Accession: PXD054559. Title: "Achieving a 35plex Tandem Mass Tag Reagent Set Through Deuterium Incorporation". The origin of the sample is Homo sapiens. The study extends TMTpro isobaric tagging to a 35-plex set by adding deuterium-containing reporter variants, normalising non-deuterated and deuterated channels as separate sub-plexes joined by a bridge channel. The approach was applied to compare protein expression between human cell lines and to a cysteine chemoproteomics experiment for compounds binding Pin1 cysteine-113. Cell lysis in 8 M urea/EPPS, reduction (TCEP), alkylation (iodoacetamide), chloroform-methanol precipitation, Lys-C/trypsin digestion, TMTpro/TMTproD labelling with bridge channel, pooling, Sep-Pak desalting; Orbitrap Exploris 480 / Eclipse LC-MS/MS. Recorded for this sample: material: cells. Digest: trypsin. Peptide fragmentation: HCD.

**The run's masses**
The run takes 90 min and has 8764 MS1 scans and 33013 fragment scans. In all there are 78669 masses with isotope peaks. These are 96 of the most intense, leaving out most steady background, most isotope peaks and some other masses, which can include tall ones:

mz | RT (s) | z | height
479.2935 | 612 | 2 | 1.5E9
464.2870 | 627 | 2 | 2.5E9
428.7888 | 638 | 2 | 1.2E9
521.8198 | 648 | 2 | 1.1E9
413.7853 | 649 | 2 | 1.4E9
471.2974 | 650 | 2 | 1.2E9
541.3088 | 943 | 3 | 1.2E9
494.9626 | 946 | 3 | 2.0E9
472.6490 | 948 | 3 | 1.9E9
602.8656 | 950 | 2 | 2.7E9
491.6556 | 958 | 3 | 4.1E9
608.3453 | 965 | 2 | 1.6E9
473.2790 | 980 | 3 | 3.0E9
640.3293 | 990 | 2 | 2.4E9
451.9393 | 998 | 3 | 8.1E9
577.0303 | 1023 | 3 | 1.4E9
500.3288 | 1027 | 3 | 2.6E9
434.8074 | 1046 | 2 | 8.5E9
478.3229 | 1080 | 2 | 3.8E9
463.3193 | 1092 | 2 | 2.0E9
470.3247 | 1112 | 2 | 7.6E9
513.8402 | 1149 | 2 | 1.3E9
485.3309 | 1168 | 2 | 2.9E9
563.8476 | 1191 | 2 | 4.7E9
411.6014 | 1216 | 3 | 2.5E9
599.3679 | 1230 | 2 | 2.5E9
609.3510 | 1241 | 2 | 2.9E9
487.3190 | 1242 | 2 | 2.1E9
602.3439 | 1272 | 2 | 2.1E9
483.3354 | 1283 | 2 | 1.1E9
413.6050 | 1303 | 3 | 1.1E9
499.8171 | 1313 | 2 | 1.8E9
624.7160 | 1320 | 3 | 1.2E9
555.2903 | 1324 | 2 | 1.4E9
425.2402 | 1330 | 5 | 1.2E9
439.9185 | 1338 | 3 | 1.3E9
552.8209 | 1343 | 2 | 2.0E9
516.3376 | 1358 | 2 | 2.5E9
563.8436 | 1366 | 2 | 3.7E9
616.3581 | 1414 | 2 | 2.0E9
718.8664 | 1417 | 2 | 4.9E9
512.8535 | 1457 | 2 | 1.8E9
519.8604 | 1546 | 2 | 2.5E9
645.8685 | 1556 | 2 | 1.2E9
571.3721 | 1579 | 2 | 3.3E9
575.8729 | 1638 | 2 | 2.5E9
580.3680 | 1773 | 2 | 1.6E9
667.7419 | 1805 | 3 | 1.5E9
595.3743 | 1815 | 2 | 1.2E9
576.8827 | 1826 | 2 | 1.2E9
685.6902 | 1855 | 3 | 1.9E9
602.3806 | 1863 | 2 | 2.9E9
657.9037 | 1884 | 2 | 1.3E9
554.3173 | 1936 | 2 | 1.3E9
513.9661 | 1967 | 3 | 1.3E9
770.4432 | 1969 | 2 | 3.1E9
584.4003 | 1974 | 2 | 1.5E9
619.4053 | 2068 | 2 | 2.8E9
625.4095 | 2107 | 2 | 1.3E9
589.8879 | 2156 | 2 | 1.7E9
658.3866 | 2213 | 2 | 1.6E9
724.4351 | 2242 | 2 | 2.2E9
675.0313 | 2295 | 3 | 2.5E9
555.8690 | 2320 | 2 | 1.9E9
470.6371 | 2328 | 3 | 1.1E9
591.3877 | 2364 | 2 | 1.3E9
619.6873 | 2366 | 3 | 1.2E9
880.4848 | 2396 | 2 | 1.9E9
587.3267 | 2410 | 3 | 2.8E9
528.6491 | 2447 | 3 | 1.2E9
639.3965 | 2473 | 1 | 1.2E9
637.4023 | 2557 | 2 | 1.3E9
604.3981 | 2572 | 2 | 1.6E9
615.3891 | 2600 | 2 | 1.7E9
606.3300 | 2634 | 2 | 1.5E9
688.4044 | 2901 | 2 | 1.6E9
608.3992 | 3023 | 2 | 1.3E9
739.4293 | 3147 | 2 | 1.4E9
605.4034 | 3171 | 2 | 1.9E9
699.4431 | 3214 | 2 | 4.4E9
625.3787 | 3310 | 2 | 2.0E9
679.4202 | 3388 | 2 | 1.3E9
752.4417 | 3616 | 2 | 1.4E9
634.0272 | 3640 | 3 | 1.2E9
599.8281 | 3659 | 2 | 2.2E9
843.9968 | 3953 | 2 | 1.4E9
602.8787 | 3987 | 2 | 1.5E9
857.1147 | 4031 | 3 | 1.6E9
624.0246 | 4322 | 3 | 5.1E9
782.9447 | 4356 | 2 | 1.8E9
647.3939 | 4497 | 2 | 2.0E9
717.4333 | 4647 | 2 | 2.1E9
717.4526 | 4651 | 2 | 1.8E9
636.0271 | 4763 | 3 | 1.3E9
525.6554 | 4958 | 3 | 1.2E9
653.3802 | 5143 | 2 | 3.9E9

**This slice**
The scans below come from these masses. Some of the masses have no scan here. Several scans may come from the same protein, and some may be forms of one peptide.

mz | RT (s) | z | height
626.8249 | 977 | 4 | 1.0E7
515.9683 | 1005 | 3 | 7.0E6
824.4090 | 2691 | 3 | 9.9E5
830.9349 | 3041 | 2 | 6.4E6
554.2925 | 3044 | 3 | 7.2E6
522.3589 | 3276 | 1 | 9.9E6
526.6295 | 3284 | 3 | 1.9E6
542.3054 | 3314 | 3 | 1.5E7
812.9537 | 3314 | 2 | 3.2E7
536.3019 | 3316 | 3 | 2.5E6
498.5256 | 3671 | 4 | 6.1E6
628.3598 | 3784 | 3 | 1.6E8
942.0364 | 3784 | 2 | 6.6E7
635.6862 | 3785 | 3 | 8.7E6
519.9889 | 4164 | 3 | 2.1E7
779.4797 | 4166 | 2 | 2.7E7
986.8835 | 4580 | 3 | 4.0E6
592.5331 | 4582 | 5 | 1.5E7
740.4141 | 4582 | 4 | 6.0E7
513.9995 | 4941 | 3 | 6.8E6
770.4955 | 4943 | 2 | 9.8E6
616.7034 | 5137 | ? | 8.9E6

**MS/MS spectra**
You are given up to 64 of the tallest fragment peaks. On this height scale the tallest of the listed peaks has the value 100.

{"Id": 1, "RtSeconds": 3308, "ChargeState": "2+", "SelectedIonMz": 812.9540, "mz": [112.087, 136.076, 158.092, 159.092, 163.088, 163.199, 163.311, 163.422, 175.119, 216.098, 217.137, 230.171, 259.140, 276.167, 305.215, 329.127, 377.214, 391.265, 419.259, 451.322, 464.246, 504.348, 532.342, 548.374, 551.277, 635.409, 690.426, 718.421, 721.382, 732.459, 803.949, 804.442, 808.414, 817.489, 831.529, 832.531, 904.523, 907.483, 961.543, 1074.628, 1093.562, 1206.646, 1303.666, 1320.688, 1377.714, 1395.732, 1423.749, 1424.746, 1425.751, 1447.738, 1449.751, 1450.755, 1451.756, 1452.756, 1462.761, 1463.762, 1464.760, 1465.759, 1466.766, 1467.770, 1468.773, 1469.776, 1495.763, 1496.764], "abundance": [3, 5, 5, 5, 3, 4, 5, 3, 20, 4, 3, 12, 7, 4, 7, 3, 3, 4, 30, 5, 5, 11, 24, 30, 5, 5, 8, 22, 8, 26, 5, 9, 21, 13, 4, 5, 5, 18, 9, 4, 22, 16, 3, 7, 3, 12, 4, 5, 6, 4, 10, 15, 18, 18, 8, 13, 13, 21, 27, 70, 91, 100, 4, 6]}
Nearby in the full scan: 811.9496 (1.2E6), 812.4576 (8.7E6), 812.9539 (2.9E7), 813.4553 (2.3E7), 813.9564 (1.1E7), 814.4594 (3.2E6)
Ranked matches:
1. (tmtpro)-NLWVSGLSSTTR | confident
Peak assignments:
| m/z | ion |
|---|---|
| 112.087 | imm(R-NH3) |
| 158.092 | y1-NH3 |
| 159.092 | imm(W) |
| 175.119 | y1 |
| 259.140 | y2-NH3 |
| 276.167 | y2 |
| 305.215 | intact tag |
| 377.214 | y3 |
| 391.265 | a1 |
| 419.259 | b1 |
| 464.246 | y4 |
| 504.348 | a2 |
| 532.342 | b2 |
| 551.277 | y5 |
| 690.426 | a3 |
| 718.421 | b3 |
| 721.382 | y7 |
| 803.949 | prec-H2O 2+ |
| 804.442 | prec-NH3 2+ |
| 808.414 | y8 |
| 817.489 | b4 |
| 904.523 | b5 |
| 907.483 | y9 |
| 961.543 | b6 |
| 1074.628 | b7 |
| 1093.562 | y10 |
| 1206.646 | y11 |

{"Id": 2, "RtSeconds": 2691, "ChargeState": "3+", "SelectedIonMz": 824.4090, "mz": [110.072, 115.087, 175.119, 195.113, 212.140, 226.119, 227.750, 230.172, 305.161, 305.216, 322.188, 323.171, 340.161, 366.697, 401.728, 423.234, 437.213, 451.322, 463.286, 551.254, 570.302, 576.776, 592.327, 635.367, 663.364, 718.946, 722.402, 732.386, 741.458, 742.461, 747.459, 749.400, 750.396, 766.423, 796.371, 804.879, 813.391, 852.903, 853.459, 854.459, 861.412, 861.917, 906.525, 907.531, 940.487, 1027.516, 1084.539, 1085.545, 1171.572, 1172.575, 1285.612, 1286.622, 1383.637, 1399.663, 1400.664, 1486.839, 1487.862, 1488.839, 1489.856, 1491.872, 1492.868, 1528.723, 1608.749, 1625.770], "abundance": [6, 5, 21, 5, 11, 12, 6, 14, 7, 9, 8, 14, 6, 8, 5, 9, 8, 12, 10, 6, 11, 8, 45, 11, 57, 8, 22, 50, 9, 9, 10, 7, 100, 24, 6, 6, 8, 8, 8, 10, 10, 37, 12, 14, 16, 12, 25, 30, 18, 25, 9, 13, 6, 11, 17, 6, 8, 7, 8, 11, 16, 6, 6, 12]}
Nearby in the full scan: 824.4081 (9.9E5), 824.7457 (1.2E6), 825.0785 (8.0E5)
Ranked matches:
1. (tmtpro)-GTEASPPQNNSGSSSPVFTFR | confident
Peak assignments:
| m/z | ion |
|---|---|
| 175.119 | y1 |
| 195.113 | int PP |
| 226.119 | int PQ |
| 305.161 | y2-NH3 |
| 305.216 | intact tag |
| 322.188 | y2 |
| 323.171 | int PPQ |
| 340.161 | int PQN |
| 423.234 | y3 |
| 437.213 | int PPQN |
| 463.286 | b2 |
| 551.254 | int PPQNN |
| 570.302 | y4 |
| 592.327 | b3 |
| 635.367 | a4 |
| 663.364 | b4 |
| 722.402 | a5 |
| 732.386 | b5-H2O |
| 749.400 | y6-NH3 |
| 750.396 | b5 |
| 766.423 | y6 |
| 852.903 | y16-NH3 2+ |
| 853.459 | y7 |
| 861.412 | y16 2+ |
| 940.487 | y8 |
| 1027.516 | y9 |
| 1084.539 | y10 |
| 1085.545 | y10 isotope |
| 1171.572 | y11 |
| 1172.575 | y11 isotope |
| 1285.612 | y12 |
| 1286.622 | y12 isotope |
| 1399.663 | y13 |
| 1400.664 | y13 isotope |

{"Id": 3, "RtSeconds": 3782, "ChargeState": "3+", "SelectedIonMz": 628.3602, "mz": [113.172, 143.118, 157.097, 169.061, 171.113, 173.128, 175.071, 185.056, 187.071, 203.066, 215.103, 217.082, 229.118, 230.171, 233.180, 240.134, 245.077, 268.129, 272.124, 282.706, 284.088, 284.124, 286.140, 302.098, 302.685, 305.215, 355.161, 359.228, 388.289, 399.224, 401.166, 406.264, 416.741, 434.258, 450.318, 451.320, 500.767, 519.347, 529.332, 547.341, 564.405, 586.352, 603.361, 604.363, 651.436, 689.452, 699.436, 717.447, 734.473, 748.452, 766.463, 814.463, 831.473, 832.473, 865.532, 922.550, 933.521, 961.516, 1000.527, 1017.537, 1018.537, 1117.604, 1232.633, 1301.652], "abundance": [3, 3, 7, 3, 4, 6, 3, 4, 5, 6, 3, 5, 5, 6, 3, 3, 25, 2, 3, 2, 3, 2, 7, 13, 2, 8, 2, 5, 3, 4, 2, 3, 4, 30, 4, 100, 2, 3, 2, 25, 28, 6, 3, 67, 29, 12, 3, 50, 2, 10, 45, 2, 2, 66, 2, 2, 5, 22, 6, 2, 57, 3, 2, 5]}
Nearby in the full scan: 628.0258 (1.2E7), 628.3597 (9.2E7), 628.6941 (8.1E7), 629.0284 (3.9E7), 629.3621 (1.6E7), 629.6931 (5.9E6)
Ranked matches:
1. (tmtpro)-ELGLDEGVDSLK(tmtpro) | confident
Peak assignments:
| m/z | ion |
|---|---|
| 143.118 | int LG-CO |
| 157.097 | int GV |
| 169.061 | int EG-H2O |
| 171.113 | int LG |
| 175.071 | int DS-CO |
| 185.056 | int DS-H2O |
| 187.071 | int EG |
| 203.066 | int DS |
| 215.103 | int VD |
| 217.082 | int DE-CO |
| 229.118 | int LD |
| 245.077 | int DE |
| 272.124 | int GVD |
| 282.706 | y2 2+ |
| 284.088 | int DEG-H2O |
| 286.140 | int GLD |
| 302.098 | int DEG |
| 305.215 | intact tag |
| 399.224 | int LGLD |
| 401.166 | int DEGV |
| 406.264 | a1 |
| 434.258 | b1 |
| 451.320 | y1 |
| 519.347 | a2 |
| 529.332 | b2-H2O |
| 547.341 | b2 |
| 564.405 | y2 |
| 586.352 | b3-H2O |
| 604.363 | b3 |
| 651.436 | y3 |
| 689.452 | a4 |
| 699.436 | b4-H2O |
| 717.447 | b4 |
| 748.452 | y4-H2O |
| 766.463 | y4 |
| 814.463 | b5-H2O |
| 832.473 | b5 |
| 865.532 | y5 |
| 922.550 | y6 |
| 933.521 | a6 |
| 961.516 | b6 |
| 1000.527 | b7-H2O |
| 1018.537 | b7 |
| 1117.604 | b8 |
| 1232.633 | b9 |
| 1301.652 | b10-H2O |

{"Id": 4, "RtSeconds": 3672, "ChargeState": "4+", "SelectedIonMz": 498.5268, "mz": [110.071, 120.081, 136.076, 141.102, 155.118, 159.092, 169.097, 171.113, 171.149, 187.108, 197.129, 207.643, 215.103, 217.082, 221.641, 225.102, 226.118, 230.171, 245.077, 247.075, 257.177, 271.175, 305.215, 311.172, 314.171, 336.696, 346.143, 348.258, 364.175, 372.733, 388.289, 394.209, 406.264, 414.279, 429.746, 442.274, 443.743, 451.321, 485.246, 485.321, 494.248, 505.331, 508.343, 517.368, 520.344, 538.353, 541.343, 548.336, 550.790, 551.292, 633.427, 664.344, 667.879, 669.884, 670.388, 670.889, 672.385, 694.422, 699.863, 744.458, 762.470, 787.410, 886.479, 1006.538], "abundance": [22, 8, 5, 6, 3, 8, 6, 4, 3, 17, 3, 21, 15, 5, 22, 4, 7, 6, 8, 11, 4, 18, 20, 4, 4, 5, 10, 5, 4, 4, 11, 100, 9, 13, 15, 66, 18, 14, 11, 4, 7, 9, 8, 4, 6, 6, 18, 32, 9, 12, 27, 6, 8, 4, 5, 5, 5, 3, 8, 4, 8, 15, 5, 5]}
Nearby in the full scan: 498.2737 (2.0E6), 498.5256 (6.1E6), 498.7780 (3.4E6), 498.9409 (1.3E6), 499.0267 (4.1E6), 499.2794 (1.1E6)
Ranked matches:
1. (tmtpro)-HVMDVVDEELS(-h2o)K(tmtpro) | likely
2. (tmtpro)-HVMDVVDEE(-h2o)LSK(tmtpro) | unlikely
The site of the modification is ambiguous.
Peak assignments under the best match:
| m/z | ion |
|---|---|
| 110.071 | imm(H) |
| 187.108 | int DV-CO |
| 215.103 | int DV |
| 217.082 | int DE-CO |
| 221.641 | b1 2+ |
| 245.077 | int DE |
| 247.075 | int MD |
| 271.175 | b2 2+ |
| 305.215 | intact tag |
| 314.171 | int DVV |
| 336.696 | b3 2+ |
| 346.143 | int VMD |
| 372.733 | y4-H2O 2+ |
| 394.209 | b4 2+ |
| 414.279 | a1 |
| 442.274 | b1 |
| 443.743 | b5 2+ |
| 451.321 | y1 |
| 520.344 | y2 |
| 541.343 | b2 |
| 550.790 | b7 2+ |
| 551.292 | b7 2+ isotope |
| 633.427 | y3 |
| 672.385 | b3 |
| 744.458 | y4-H2O |
| 762.470 | y4 |
| 787.410 | b4 |
| 886.479 | b5 |
| 1006.538 | y6 |

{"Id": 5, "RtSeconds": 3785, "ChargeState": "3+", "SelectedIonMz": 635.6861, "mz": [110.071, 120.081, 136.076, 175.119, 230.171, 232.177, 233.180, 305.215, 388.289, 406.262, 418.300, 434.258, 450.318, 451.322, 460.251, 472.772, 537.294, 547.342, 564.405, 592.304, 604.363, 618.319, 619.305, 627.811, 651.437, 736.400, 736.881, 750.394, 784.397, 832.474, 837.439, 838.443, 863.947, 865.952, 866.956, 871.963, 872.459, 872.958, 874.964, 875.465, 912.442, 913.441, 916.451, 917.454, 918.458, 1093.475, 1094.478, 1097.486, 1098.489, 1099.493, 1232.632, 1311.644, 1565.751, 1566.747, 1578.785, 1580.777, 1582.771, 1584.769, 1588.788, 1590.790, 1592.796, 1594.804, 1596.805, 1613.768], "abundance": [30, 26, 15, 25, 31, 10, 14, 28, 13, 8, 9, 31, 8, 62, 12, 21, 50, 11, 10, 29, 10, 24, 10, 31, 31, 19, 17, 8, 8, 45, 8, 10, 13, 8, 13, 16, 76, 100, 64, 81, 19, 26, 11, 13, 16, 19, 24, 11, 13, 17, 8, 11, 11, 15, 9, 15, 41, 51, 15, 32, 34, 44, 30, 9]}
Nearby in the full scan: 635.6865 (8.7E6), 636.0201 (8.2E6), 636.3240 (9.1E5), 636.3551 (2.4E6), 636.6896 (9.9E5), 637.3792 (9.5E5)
Compared with scan 3, the neutral mass is about 21.98 Da heavier. The peaks in common include scan 3's b1, b2, b3, b5, y1, y2 and y3.
Ranked matches:
1. (tmtpro)-ELGLDEGVDSLK(tmtpro) + a sodium ion in place of a proton (+21.982 Da) (site open) | probable
Peak assignments:
| m/z | ion |
|---|---|
| 305.215 | intact tag |
| 406.262 | a1 |
| 434.258 | b1 |
| 451.322 | y1 |
| 537.294 | y7 2+ |
| 547.342 | b2 |
| 564.405 | y2 |
| 604.363 | b3 |
| 651.437 | y3 |
| 736.400 | y11 2+ |
| 832.474 | b5 |

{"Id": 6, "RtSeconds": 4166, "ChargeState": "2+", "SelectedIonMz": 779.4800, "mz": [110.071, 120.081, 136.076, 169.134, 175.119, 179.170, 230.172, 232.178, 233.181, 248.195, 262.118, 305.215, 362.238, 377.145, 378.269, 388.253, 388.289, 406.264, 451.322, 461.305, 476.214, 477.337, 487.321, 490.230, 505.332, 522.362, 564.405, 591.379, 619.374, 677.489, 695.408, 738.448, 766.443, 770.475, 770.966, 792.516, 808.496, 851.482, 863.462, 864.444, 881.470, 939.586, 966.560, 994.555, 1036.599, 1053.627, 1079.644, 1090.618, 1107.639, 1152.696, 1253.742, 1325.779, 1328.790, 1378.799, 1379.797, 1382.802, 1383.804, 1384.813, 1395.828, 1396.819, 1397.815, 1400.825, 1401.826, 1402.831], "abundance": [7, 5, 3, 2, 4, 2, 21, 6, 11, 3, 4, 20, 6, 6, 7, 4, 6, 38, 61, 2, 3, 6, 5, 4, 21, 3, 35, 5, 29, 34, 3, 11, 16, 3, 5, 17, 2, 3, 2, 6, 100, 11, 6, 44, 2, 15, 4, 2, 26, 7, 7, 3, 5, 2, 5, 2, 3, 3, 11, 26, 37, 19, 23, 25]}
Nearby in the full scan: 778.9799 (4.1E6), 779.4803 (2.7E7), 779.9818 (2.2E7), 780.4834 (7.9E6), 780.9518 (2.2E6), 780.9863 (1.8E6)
Ranked matches:
1. (tmtpro)-TVNFDIIK(tmtpro) | confident
Peak assignments:
| m/z | ion |
|---|---|
| 120.081 | imm(F) |
| 262.118 | int NF |
| 305.215 | intact tag |
| 377.145 | int NFD |
| 378.269 | a1 |
| 406.264 | b1 |
| 451.322 | y1 |
| 476.214 | int VNFD |
| 477.337 | a2 |
| 487.321 | b2-H2O |
| 490.230 | int NFDI |
| 505.332 | b2 |
| 564.405 | y2 |
| 591.379 | a3 |
| 619.374 | b3 |
| 677.489 | y3 |
| 738.448 | a4 |
| 766.443 | b4 |
| 770.475 | prec-H2O 2+ |
| 770.966 | prec-NH3 2+ |
| 792.516 | y4 |
| 863.462 | b5-H2O |
| 864.444 | b5-NH3 |
| 881.470 | b5 |
| 939.586 | y5 |
| 966.560 | a6 |
| 994.555 | b6 |
| 1036.599 | y6-NH3 |
| 1053.627 | y6 |
| 1079.644 | a7 |
| 1090.618 | b7-NH3 |
| 1107.639 | b7 |
| 1152.696 | y7 |

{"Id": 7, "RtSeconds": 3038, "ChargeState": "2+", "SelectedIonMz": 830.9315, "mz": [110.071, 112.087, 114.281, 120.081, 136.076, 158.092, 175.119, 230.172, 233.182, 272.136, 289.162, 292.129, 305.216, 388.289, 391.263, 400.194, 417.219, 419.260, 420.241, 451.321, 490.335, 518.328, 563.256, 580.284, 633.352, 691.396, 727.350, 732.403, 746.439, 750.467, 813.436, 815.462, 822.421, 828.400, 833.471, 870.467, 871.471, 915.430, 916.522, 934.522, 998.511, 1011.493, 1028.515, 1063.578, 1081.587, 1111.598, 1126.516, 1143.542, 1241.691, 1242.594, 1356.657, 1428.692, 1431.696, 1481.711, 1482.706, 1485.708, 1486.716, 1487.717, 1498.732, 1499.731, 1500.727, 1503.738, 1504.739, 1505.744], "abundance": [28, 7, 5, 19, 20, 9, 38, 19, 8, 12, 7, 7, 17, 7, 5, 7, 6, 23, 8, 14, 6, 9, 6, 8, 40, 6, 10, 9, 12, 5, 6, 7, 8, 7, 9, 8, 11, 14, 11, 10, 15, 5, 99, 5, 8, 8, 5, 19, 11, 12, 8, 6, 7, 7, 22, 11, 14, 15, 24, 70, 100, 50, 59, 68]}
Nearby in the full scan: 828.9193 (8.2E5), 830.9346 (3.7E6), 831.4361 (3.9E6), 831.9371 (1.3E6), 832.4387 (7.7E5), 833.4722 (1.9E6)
Ranked matches:
1. (tmtpro)-NVDLSTFYQNR | confident
Peak assignments:
| m/z | ion |
|---|---|
| 112.087 | imm(R-NH3) |
| 120.081 | imm(F) |
| 136.076 | imm(Y) |
| 158.092 | y1-NH3 |
| 175.119 | y1 |
| 272.136 | y2-NH3 |
| 289.162 | y2 |
| 292.129 | int YQ |
| 305.216 | intact tag |
| 391.263 | a1 |
| 400.194 | y3-NH3 |
| 417.219 | y3 |
| 419.260 | b1 |
| 490.335 | a2 |
| 518.328 | b2 |
| 563.256 | y4-NH3 |
| 580.284 | y4 |
| 633.352 | b3 |
| 727.350 | y5 |
| 746.439 | b4 |
| 815.462 | b5-H2O |
| 822.421 | prec-NH3 2+ |
| 828.400 | y6 |
| 833.471 | b5 |
| 915.430 | y7 |
| 916.522 | b6-H2O |
| 934.522 | b6 |
| 1011.493 | y8-NH3 |
| 1028.515 | y8 |
| 1063.578 | b7-H2O |
| 1081.587 | b7 |
| 1126.516 | y9-NH3 |
| 1143.542 | y9 |
| 1242.594 | y10 |

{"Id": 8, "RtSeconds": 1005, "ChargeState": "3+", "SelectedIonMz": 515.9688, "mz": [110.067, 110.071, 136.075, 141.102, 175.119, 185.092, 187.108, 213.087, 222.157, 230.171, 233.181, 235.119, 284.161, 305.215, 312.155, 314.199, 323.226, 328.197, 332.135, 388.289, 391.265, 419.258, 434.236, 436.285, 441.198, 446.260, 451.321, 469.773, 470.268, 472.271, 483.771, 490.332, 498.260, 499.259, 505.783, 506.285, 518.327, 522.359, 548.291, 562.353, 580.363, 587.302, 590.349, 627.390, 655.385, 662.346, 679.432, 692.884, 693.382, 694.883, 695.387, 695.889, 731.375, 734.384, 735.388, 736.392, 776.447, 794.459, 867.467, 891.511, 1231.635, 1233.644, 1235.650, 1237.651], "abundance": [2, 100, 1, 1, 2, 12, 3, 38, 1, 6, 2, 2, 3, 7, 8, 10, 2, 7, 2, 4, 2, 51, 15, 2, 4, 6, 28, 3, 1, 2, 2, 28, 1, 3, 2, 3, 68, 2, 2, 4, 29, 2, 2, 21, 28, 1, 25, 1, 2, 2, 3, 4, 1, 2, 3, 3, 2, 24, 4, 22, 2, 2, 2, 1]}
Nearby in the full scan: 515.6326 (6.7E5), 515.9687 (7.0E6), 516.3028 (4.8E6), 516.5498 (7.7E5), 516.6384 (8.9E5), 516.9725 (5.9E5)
Ranked matches:
1. (tmtpro)-NVHPDVEK(tmtpro) | confident
Peak assignments:
| m/z | ion |
|---|---|
| 110.071 | imm(H) |
| 185.092 | int PD-CO |
| 213.087 | int PD |
| 235.119 | int HP |
| 305.215 | intact tag |
| 312.155 | int PDV |
| 328.197 | b3 2+ |
| 391.265 | a1 |
| 419.258 | b1 |
| 434.236 | b5 2+ |
| 441.198 | int PDVE |
| 446.260 | y5 2+ |
| 451.321 | y1 |
| 483.771 | b6 2+ |
| 490.332 | a2 |
| 505.783 | y6-H2O 2+ |
| 518.327 | b2 |
| 548.291 | b7 2+ |
| 562.353 | y2-H2O |
| 580.363 | y2 |
| 627.390 | a3 |
| 655.385 | b3 |
| 679.432 | y3 |
| 776.447 | y4-H2O |
| 794.459 | y4 |
| 867.467 | b5 |
| 891.511 | y5 |

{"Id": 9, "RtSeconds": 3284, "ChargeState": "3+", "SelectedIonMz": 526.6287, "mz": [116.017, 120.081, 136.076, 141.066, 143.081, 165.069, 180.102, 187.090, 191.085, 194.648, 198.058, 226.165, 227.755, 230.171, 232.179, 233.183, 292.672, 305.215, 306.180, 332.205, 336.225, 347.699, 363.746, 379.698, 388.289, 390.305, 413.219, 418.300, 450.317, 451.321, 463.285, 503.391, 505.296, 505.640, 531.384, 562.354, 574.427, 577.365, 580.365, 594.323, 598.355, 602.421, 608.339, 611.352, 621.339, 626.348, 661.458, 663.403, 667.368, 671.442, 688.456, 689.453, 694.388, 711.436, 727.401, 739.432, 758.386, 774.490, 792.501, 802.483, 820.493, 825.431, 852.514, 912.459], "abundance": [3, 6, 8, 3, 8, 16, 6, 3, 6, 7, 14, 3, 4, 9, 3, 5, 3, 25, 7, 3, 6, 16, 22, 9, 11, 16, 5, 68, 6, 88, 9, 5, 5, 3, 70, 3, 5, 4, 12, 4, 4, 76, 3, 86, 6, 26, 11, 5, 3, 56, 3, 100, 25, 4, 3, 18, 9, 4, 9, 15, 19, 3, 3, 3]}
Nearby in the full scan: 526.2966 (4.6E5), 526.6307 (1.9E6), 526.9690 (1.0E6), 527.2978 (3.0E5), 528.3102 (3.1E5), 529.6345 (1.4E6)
Ranked matches:
1. (tmtpro)-LLASMM(ox)C(cam)K(tmtpro) | confident
Peak assignments:
| m/z | ion |
|---|---|
| 226.165 | y1 2+ |
| 305.215 | intact tag |
| 306.180 | y2 2+ |
| 347.699 | y3-CH4SO 2+ |
| 379.698 | y3 2+ |
| 390.305 | a1 |
| 418.300 | b1 |
| 451.321 | y1 |
| 503.391 | a2 |
| 505.296 | prec-CH4SO 3+ |
| 531.384 | b2 |
| 574.427 | a3 |
| 594.323 | y2-NH3 |
| 602.421 | b3 |
| 611.352 | y2 |
| 661.458 | a4 |
| 671.442 | b4-H2O |
| 689.453 | b4 |
| 694.388 | y3-CH4SO |
| 758.386 | y3 |
| 792.501 | a5 |
| 802.483 | b5-H2O |
| 820.493 | b5 |
| 825.431 | y4-CH4SO |
| 912.459 | y5-CH4SO |

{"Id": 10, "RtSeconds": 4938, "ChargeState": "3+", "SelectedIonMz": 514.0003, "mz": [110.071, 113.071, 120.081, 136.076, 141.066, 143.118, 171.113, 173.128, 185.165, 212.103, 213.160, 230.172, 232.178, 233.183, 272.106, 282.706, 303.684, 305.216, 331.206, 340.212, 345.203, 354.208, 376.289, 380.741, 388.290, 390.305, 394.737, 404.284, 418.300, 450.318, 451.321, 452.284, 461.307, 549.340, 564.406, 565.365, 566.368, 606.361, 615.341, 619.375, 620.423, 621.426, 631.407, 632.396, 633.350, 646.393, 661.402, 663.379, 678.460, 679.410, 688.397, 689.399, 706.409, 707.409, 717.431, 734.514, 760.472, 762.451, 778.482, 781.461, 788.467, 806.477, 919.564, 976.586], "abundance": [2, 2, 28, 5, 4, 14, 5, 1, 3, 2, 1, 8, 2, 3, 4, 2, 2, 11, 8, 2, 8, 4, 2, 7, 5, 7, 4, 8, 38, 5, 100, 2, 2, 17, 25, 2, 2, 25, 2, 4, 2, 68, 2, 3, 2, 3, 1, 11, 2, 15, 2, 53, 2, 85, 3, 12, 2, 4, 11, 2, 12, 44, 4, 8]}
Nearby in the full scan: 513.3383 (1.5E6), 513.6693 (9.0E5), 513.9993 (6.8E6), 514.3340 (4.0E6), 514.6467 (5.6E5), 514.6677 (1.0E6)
Ranked matches:
1. (tmtpro)-IMGTVLGIK(tmtpro) | confident
Peak assignments:
| m/z | ion |
|---|---|
| 143.118 | int LG-CO |
| 171.113 | int LG |
| 185.165 | int VL-CO |
| 213.160 | int VL |
| 282.706 | y2 2+ |
| 305.216 | intact tag |
| 390.305 | a1 |
| 418.300 | b1 |
| 451.321 | y1 |
| 549.340 | b2 |
| 564.406 | y2 |
| 606.361 | b3 |
| 621.426 | y3 |
| 679.410 | a4 |
| 689.399 | b4-H2O |
| 707.409 | b4 |
| 734.514 | y4 |
| 778.482 | a5 |
| 788.467 | b5-H2O |
| 806.477 | b5 |
| 919.564 | b6 |
| 976.586 | b7 |

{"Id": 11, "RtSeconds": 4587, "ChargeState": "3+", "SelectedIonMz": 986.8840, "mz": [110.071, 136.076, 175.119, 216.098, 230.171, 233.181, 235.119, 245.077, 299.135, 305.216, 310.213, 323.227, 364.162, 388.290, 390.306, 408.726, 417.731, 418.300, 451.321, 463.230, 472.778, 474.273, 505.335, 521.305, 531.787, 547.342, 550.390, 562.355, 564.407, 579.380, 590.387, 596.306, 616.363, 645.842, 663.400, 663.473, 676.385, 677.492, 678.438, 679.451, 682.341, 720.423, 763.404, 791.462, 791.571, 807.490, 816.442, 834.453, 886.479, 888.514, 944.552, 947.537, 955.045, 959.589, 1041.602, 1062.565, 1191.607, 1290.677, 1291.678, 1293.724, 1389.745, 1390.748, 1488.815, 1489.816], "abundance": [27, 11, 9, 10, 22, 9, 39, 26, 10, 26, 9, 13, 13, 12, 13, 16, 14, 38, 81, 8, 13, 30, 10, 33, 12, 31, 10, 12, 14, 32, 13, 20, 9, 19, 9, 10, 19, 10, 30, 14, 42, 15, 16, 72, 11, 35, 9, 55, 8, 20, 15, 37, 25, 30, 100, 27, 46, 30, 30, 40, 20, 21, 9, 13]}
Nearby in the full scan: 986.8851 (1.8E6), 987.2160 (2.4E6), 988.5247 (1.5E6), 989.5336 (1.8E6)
Ranked matches:
1. (tmtpro)-IEESAIDEVVVTNTIPHEVQK(tmtpro) | confident
Peak assignments:
| m/z | ion |
|---|---|
| 110.071 | imm(H) |
| 216.098 | int TN |
| 235.119 | int PH |
| 245.077 | int DE |
| 305.216 | intact tag |
| 364.162 | int PHE |
| 390.306 | a1 |
| 418.300 | b1 |
| 451.321 | y1 |
| 463.230 | int PHEV |
| 472.778 | y5 2+ |
| 521.305 | y6 2+ |
| 547.342 | b2 |
| 562.355 | y2-NH3 |
| 579.380 | y2 |
| 676.385 | b3 |
| 807.490 | y4 |
| 816.442 | b5-H2O |
| 834.453 | b5 |
| 944.552 | y5 |
| 947.537 | b6 |
| 1041.602 | y6 |
| 1062.565 | b7 |
| 1191.607 | b8 |
| 1290.677 | b9 |
| 1291.678 | b9 isotope |
| 1389.745 | b10 |
| 1390.748 | b10 isotope |
| 1488.815 | b11 |
| 1489.816 | b11 isotope |

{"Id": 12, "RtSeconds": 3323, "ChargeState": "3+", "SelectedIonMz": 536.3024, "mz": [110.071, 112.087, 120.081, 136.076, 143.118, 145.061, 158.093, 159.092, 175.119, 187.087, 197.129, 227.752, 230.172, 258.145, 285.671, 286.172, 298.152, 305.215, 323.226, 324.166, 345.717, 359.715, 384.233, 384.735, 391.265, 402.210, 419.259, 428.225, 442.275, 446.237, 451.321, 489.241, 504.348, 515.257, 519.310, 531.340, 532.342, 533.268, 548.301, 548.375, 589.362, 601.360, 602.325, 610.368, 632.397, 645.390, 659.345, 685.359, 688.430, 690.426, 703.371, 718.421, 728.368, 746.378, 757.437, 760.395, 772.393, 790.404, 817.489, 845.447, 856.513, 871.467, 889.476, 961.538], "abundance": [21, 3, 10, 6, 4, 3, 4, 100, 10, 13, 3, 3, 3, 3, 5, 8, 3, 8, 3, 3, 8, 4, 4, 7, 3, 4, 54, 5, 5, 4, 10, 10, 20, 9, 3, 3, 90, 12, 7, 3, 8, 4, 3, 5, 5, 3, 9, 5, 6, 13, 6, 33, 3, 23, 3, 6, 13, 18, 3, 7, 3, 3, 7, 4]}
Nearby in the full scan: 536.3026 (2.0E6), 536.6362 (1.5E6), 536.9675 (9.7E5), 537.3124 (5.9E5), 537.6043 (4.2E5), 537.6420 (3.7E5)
Ranked matches:
1. (tmtpro)-NLWVSGLSSTT(-h2o)R | unlikely
2. (tmtpro)-NLWVSGLSST(-h2o)TR | unlikely
3. (tmtpro)-NLWVSGLSS(-h2o)TTR | unlikely
The site of the modification is ambiguous.
Peak assignments under the best match:
| m/z | ion |
|---|---|
| 112.087 | imm(R-NH3) |
| 145.061 | int SG |
| 158.093 | y1-NH3 |
| 159.092 | imm(W) |
| 175.119 | y1 |
| 258.145 | int SGL |
| 305.215 | intact tag |
| 391.265 | a1 |
| 419.259 | b1 |
| 428.225 | y4-H2O |
| 446.237 | y4 |
| 504.348 | a2 |
| 515.257 | y5-H2O |
| 532.342 | b2 |
| 533.268 | y5 |
| 685.359 | y7-H2O |
| 690.426 | a3 |
| 703.371 | y7 |
| 718.421 | b3 |
| 772.393 | y8-H2O |
| 790.404 | y8 |
| 817.489 | b4 |
| 871.467 | y9-H2O |
| 889.476 | y9 |
| 961.538 | b6 |

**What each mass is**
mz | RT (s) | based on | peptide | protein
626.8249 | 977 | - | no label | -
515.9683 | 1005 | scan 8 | (tmtpro)-NVHPDVEK(tmtpro) | UTRN
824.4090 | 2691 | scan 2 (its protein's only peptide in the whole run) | (tmtpro)-GTEASPPQNNSGSSSPVFTFR | CAMSAP3 (rests on one peptide)
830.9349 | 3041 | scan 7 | (tmtpro)-NVDLSTFYQNR | TOMM70
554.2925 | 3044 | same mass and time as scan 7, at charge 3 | (tmtpro)-NVDLSTFYQNR | TOMM70
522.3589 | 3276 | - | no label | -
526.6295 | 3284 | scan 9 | (tmtpro)-LLASMM(ox)C(cam)K(tmtpro) | PRPSAP2
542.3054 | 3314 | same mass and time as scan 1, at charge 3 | (tmtpro)-NLWVSGLSSTTR | SAFB2
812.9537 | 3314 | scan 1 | (tmtpro)-NLWVSGLSSTTR | SAFB2
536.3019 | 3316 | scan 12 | (tmtpro)-NLWVSGLSSTT(-h2o)R (site uncertain) | SAFB2
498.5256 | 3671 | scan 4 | (tmtpro)-HVMDVVDEELS(-h2o)K(tmtpro) (uncertain) | LONP1, if the peptide is right
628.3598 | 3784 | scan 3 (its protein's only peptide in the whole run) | (tmtpro)-ELGLDEGVDSLK(tmtpro) | DNAJC9 (rests on one peptide)
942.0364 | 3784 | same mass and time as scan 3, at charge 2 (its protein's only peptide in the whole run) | (tmtpro)-ELGLDEGVDSLK(tmtpro) | DNAJC9 (rests on one peptide)
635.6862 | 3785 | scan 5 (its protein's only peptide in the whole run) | (tmtpro)-ELGLDEGVDSLK(tmtpro) plus a sodium ion in place of a proton (+21.982 Da), site not determined | DNAJC9 (rests on one peptide)
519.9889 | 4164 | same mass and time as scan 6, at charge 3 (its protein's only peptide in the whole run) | (tmtpro)-TVNFDIIK(tmtpro) | ORC5 (rests on one peptide)
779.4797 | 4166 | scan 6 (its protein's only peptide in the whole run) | (tmtpro)-TVNFDIIK(tmtpro) | ORC5 (rests on one peptide)
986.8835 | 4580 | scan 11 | (tmtpro)-IEESAIDEVVVTNTIPHEVQK(tmtpro) | PRPSAP2
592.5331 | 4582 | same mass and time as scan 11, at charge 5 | (tmtpro)-IEESAIDEVVVTNTIPHEVQK(tmtpro) | PRPSAP2
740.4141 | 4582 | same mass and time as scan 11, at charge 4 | (tmtpro)-IEESAIDEVVVTNTIPHEVQK(tmtpro) | PRPSAP2
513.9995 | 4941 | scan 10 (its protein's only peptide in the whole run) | (tmtpro)-IMGTVLGIK(tmtpro) | MAP3K4 (rests on one peptide)
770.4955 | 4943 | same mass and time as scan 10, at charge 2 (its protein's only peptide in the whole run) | (tmtpro)-IMGTVLGIK(tmtpro) | MAP3K4 (rests on one peptide)
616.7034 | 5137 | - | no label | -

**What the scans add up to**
- Scans 9 and 11: 2 peptides of Phosphoribosyl pyrophosphate synthase-associated protein 2 (PRPSAP2, O60256). These scans cover residues 129-136 and 310-330 of its 369 residues.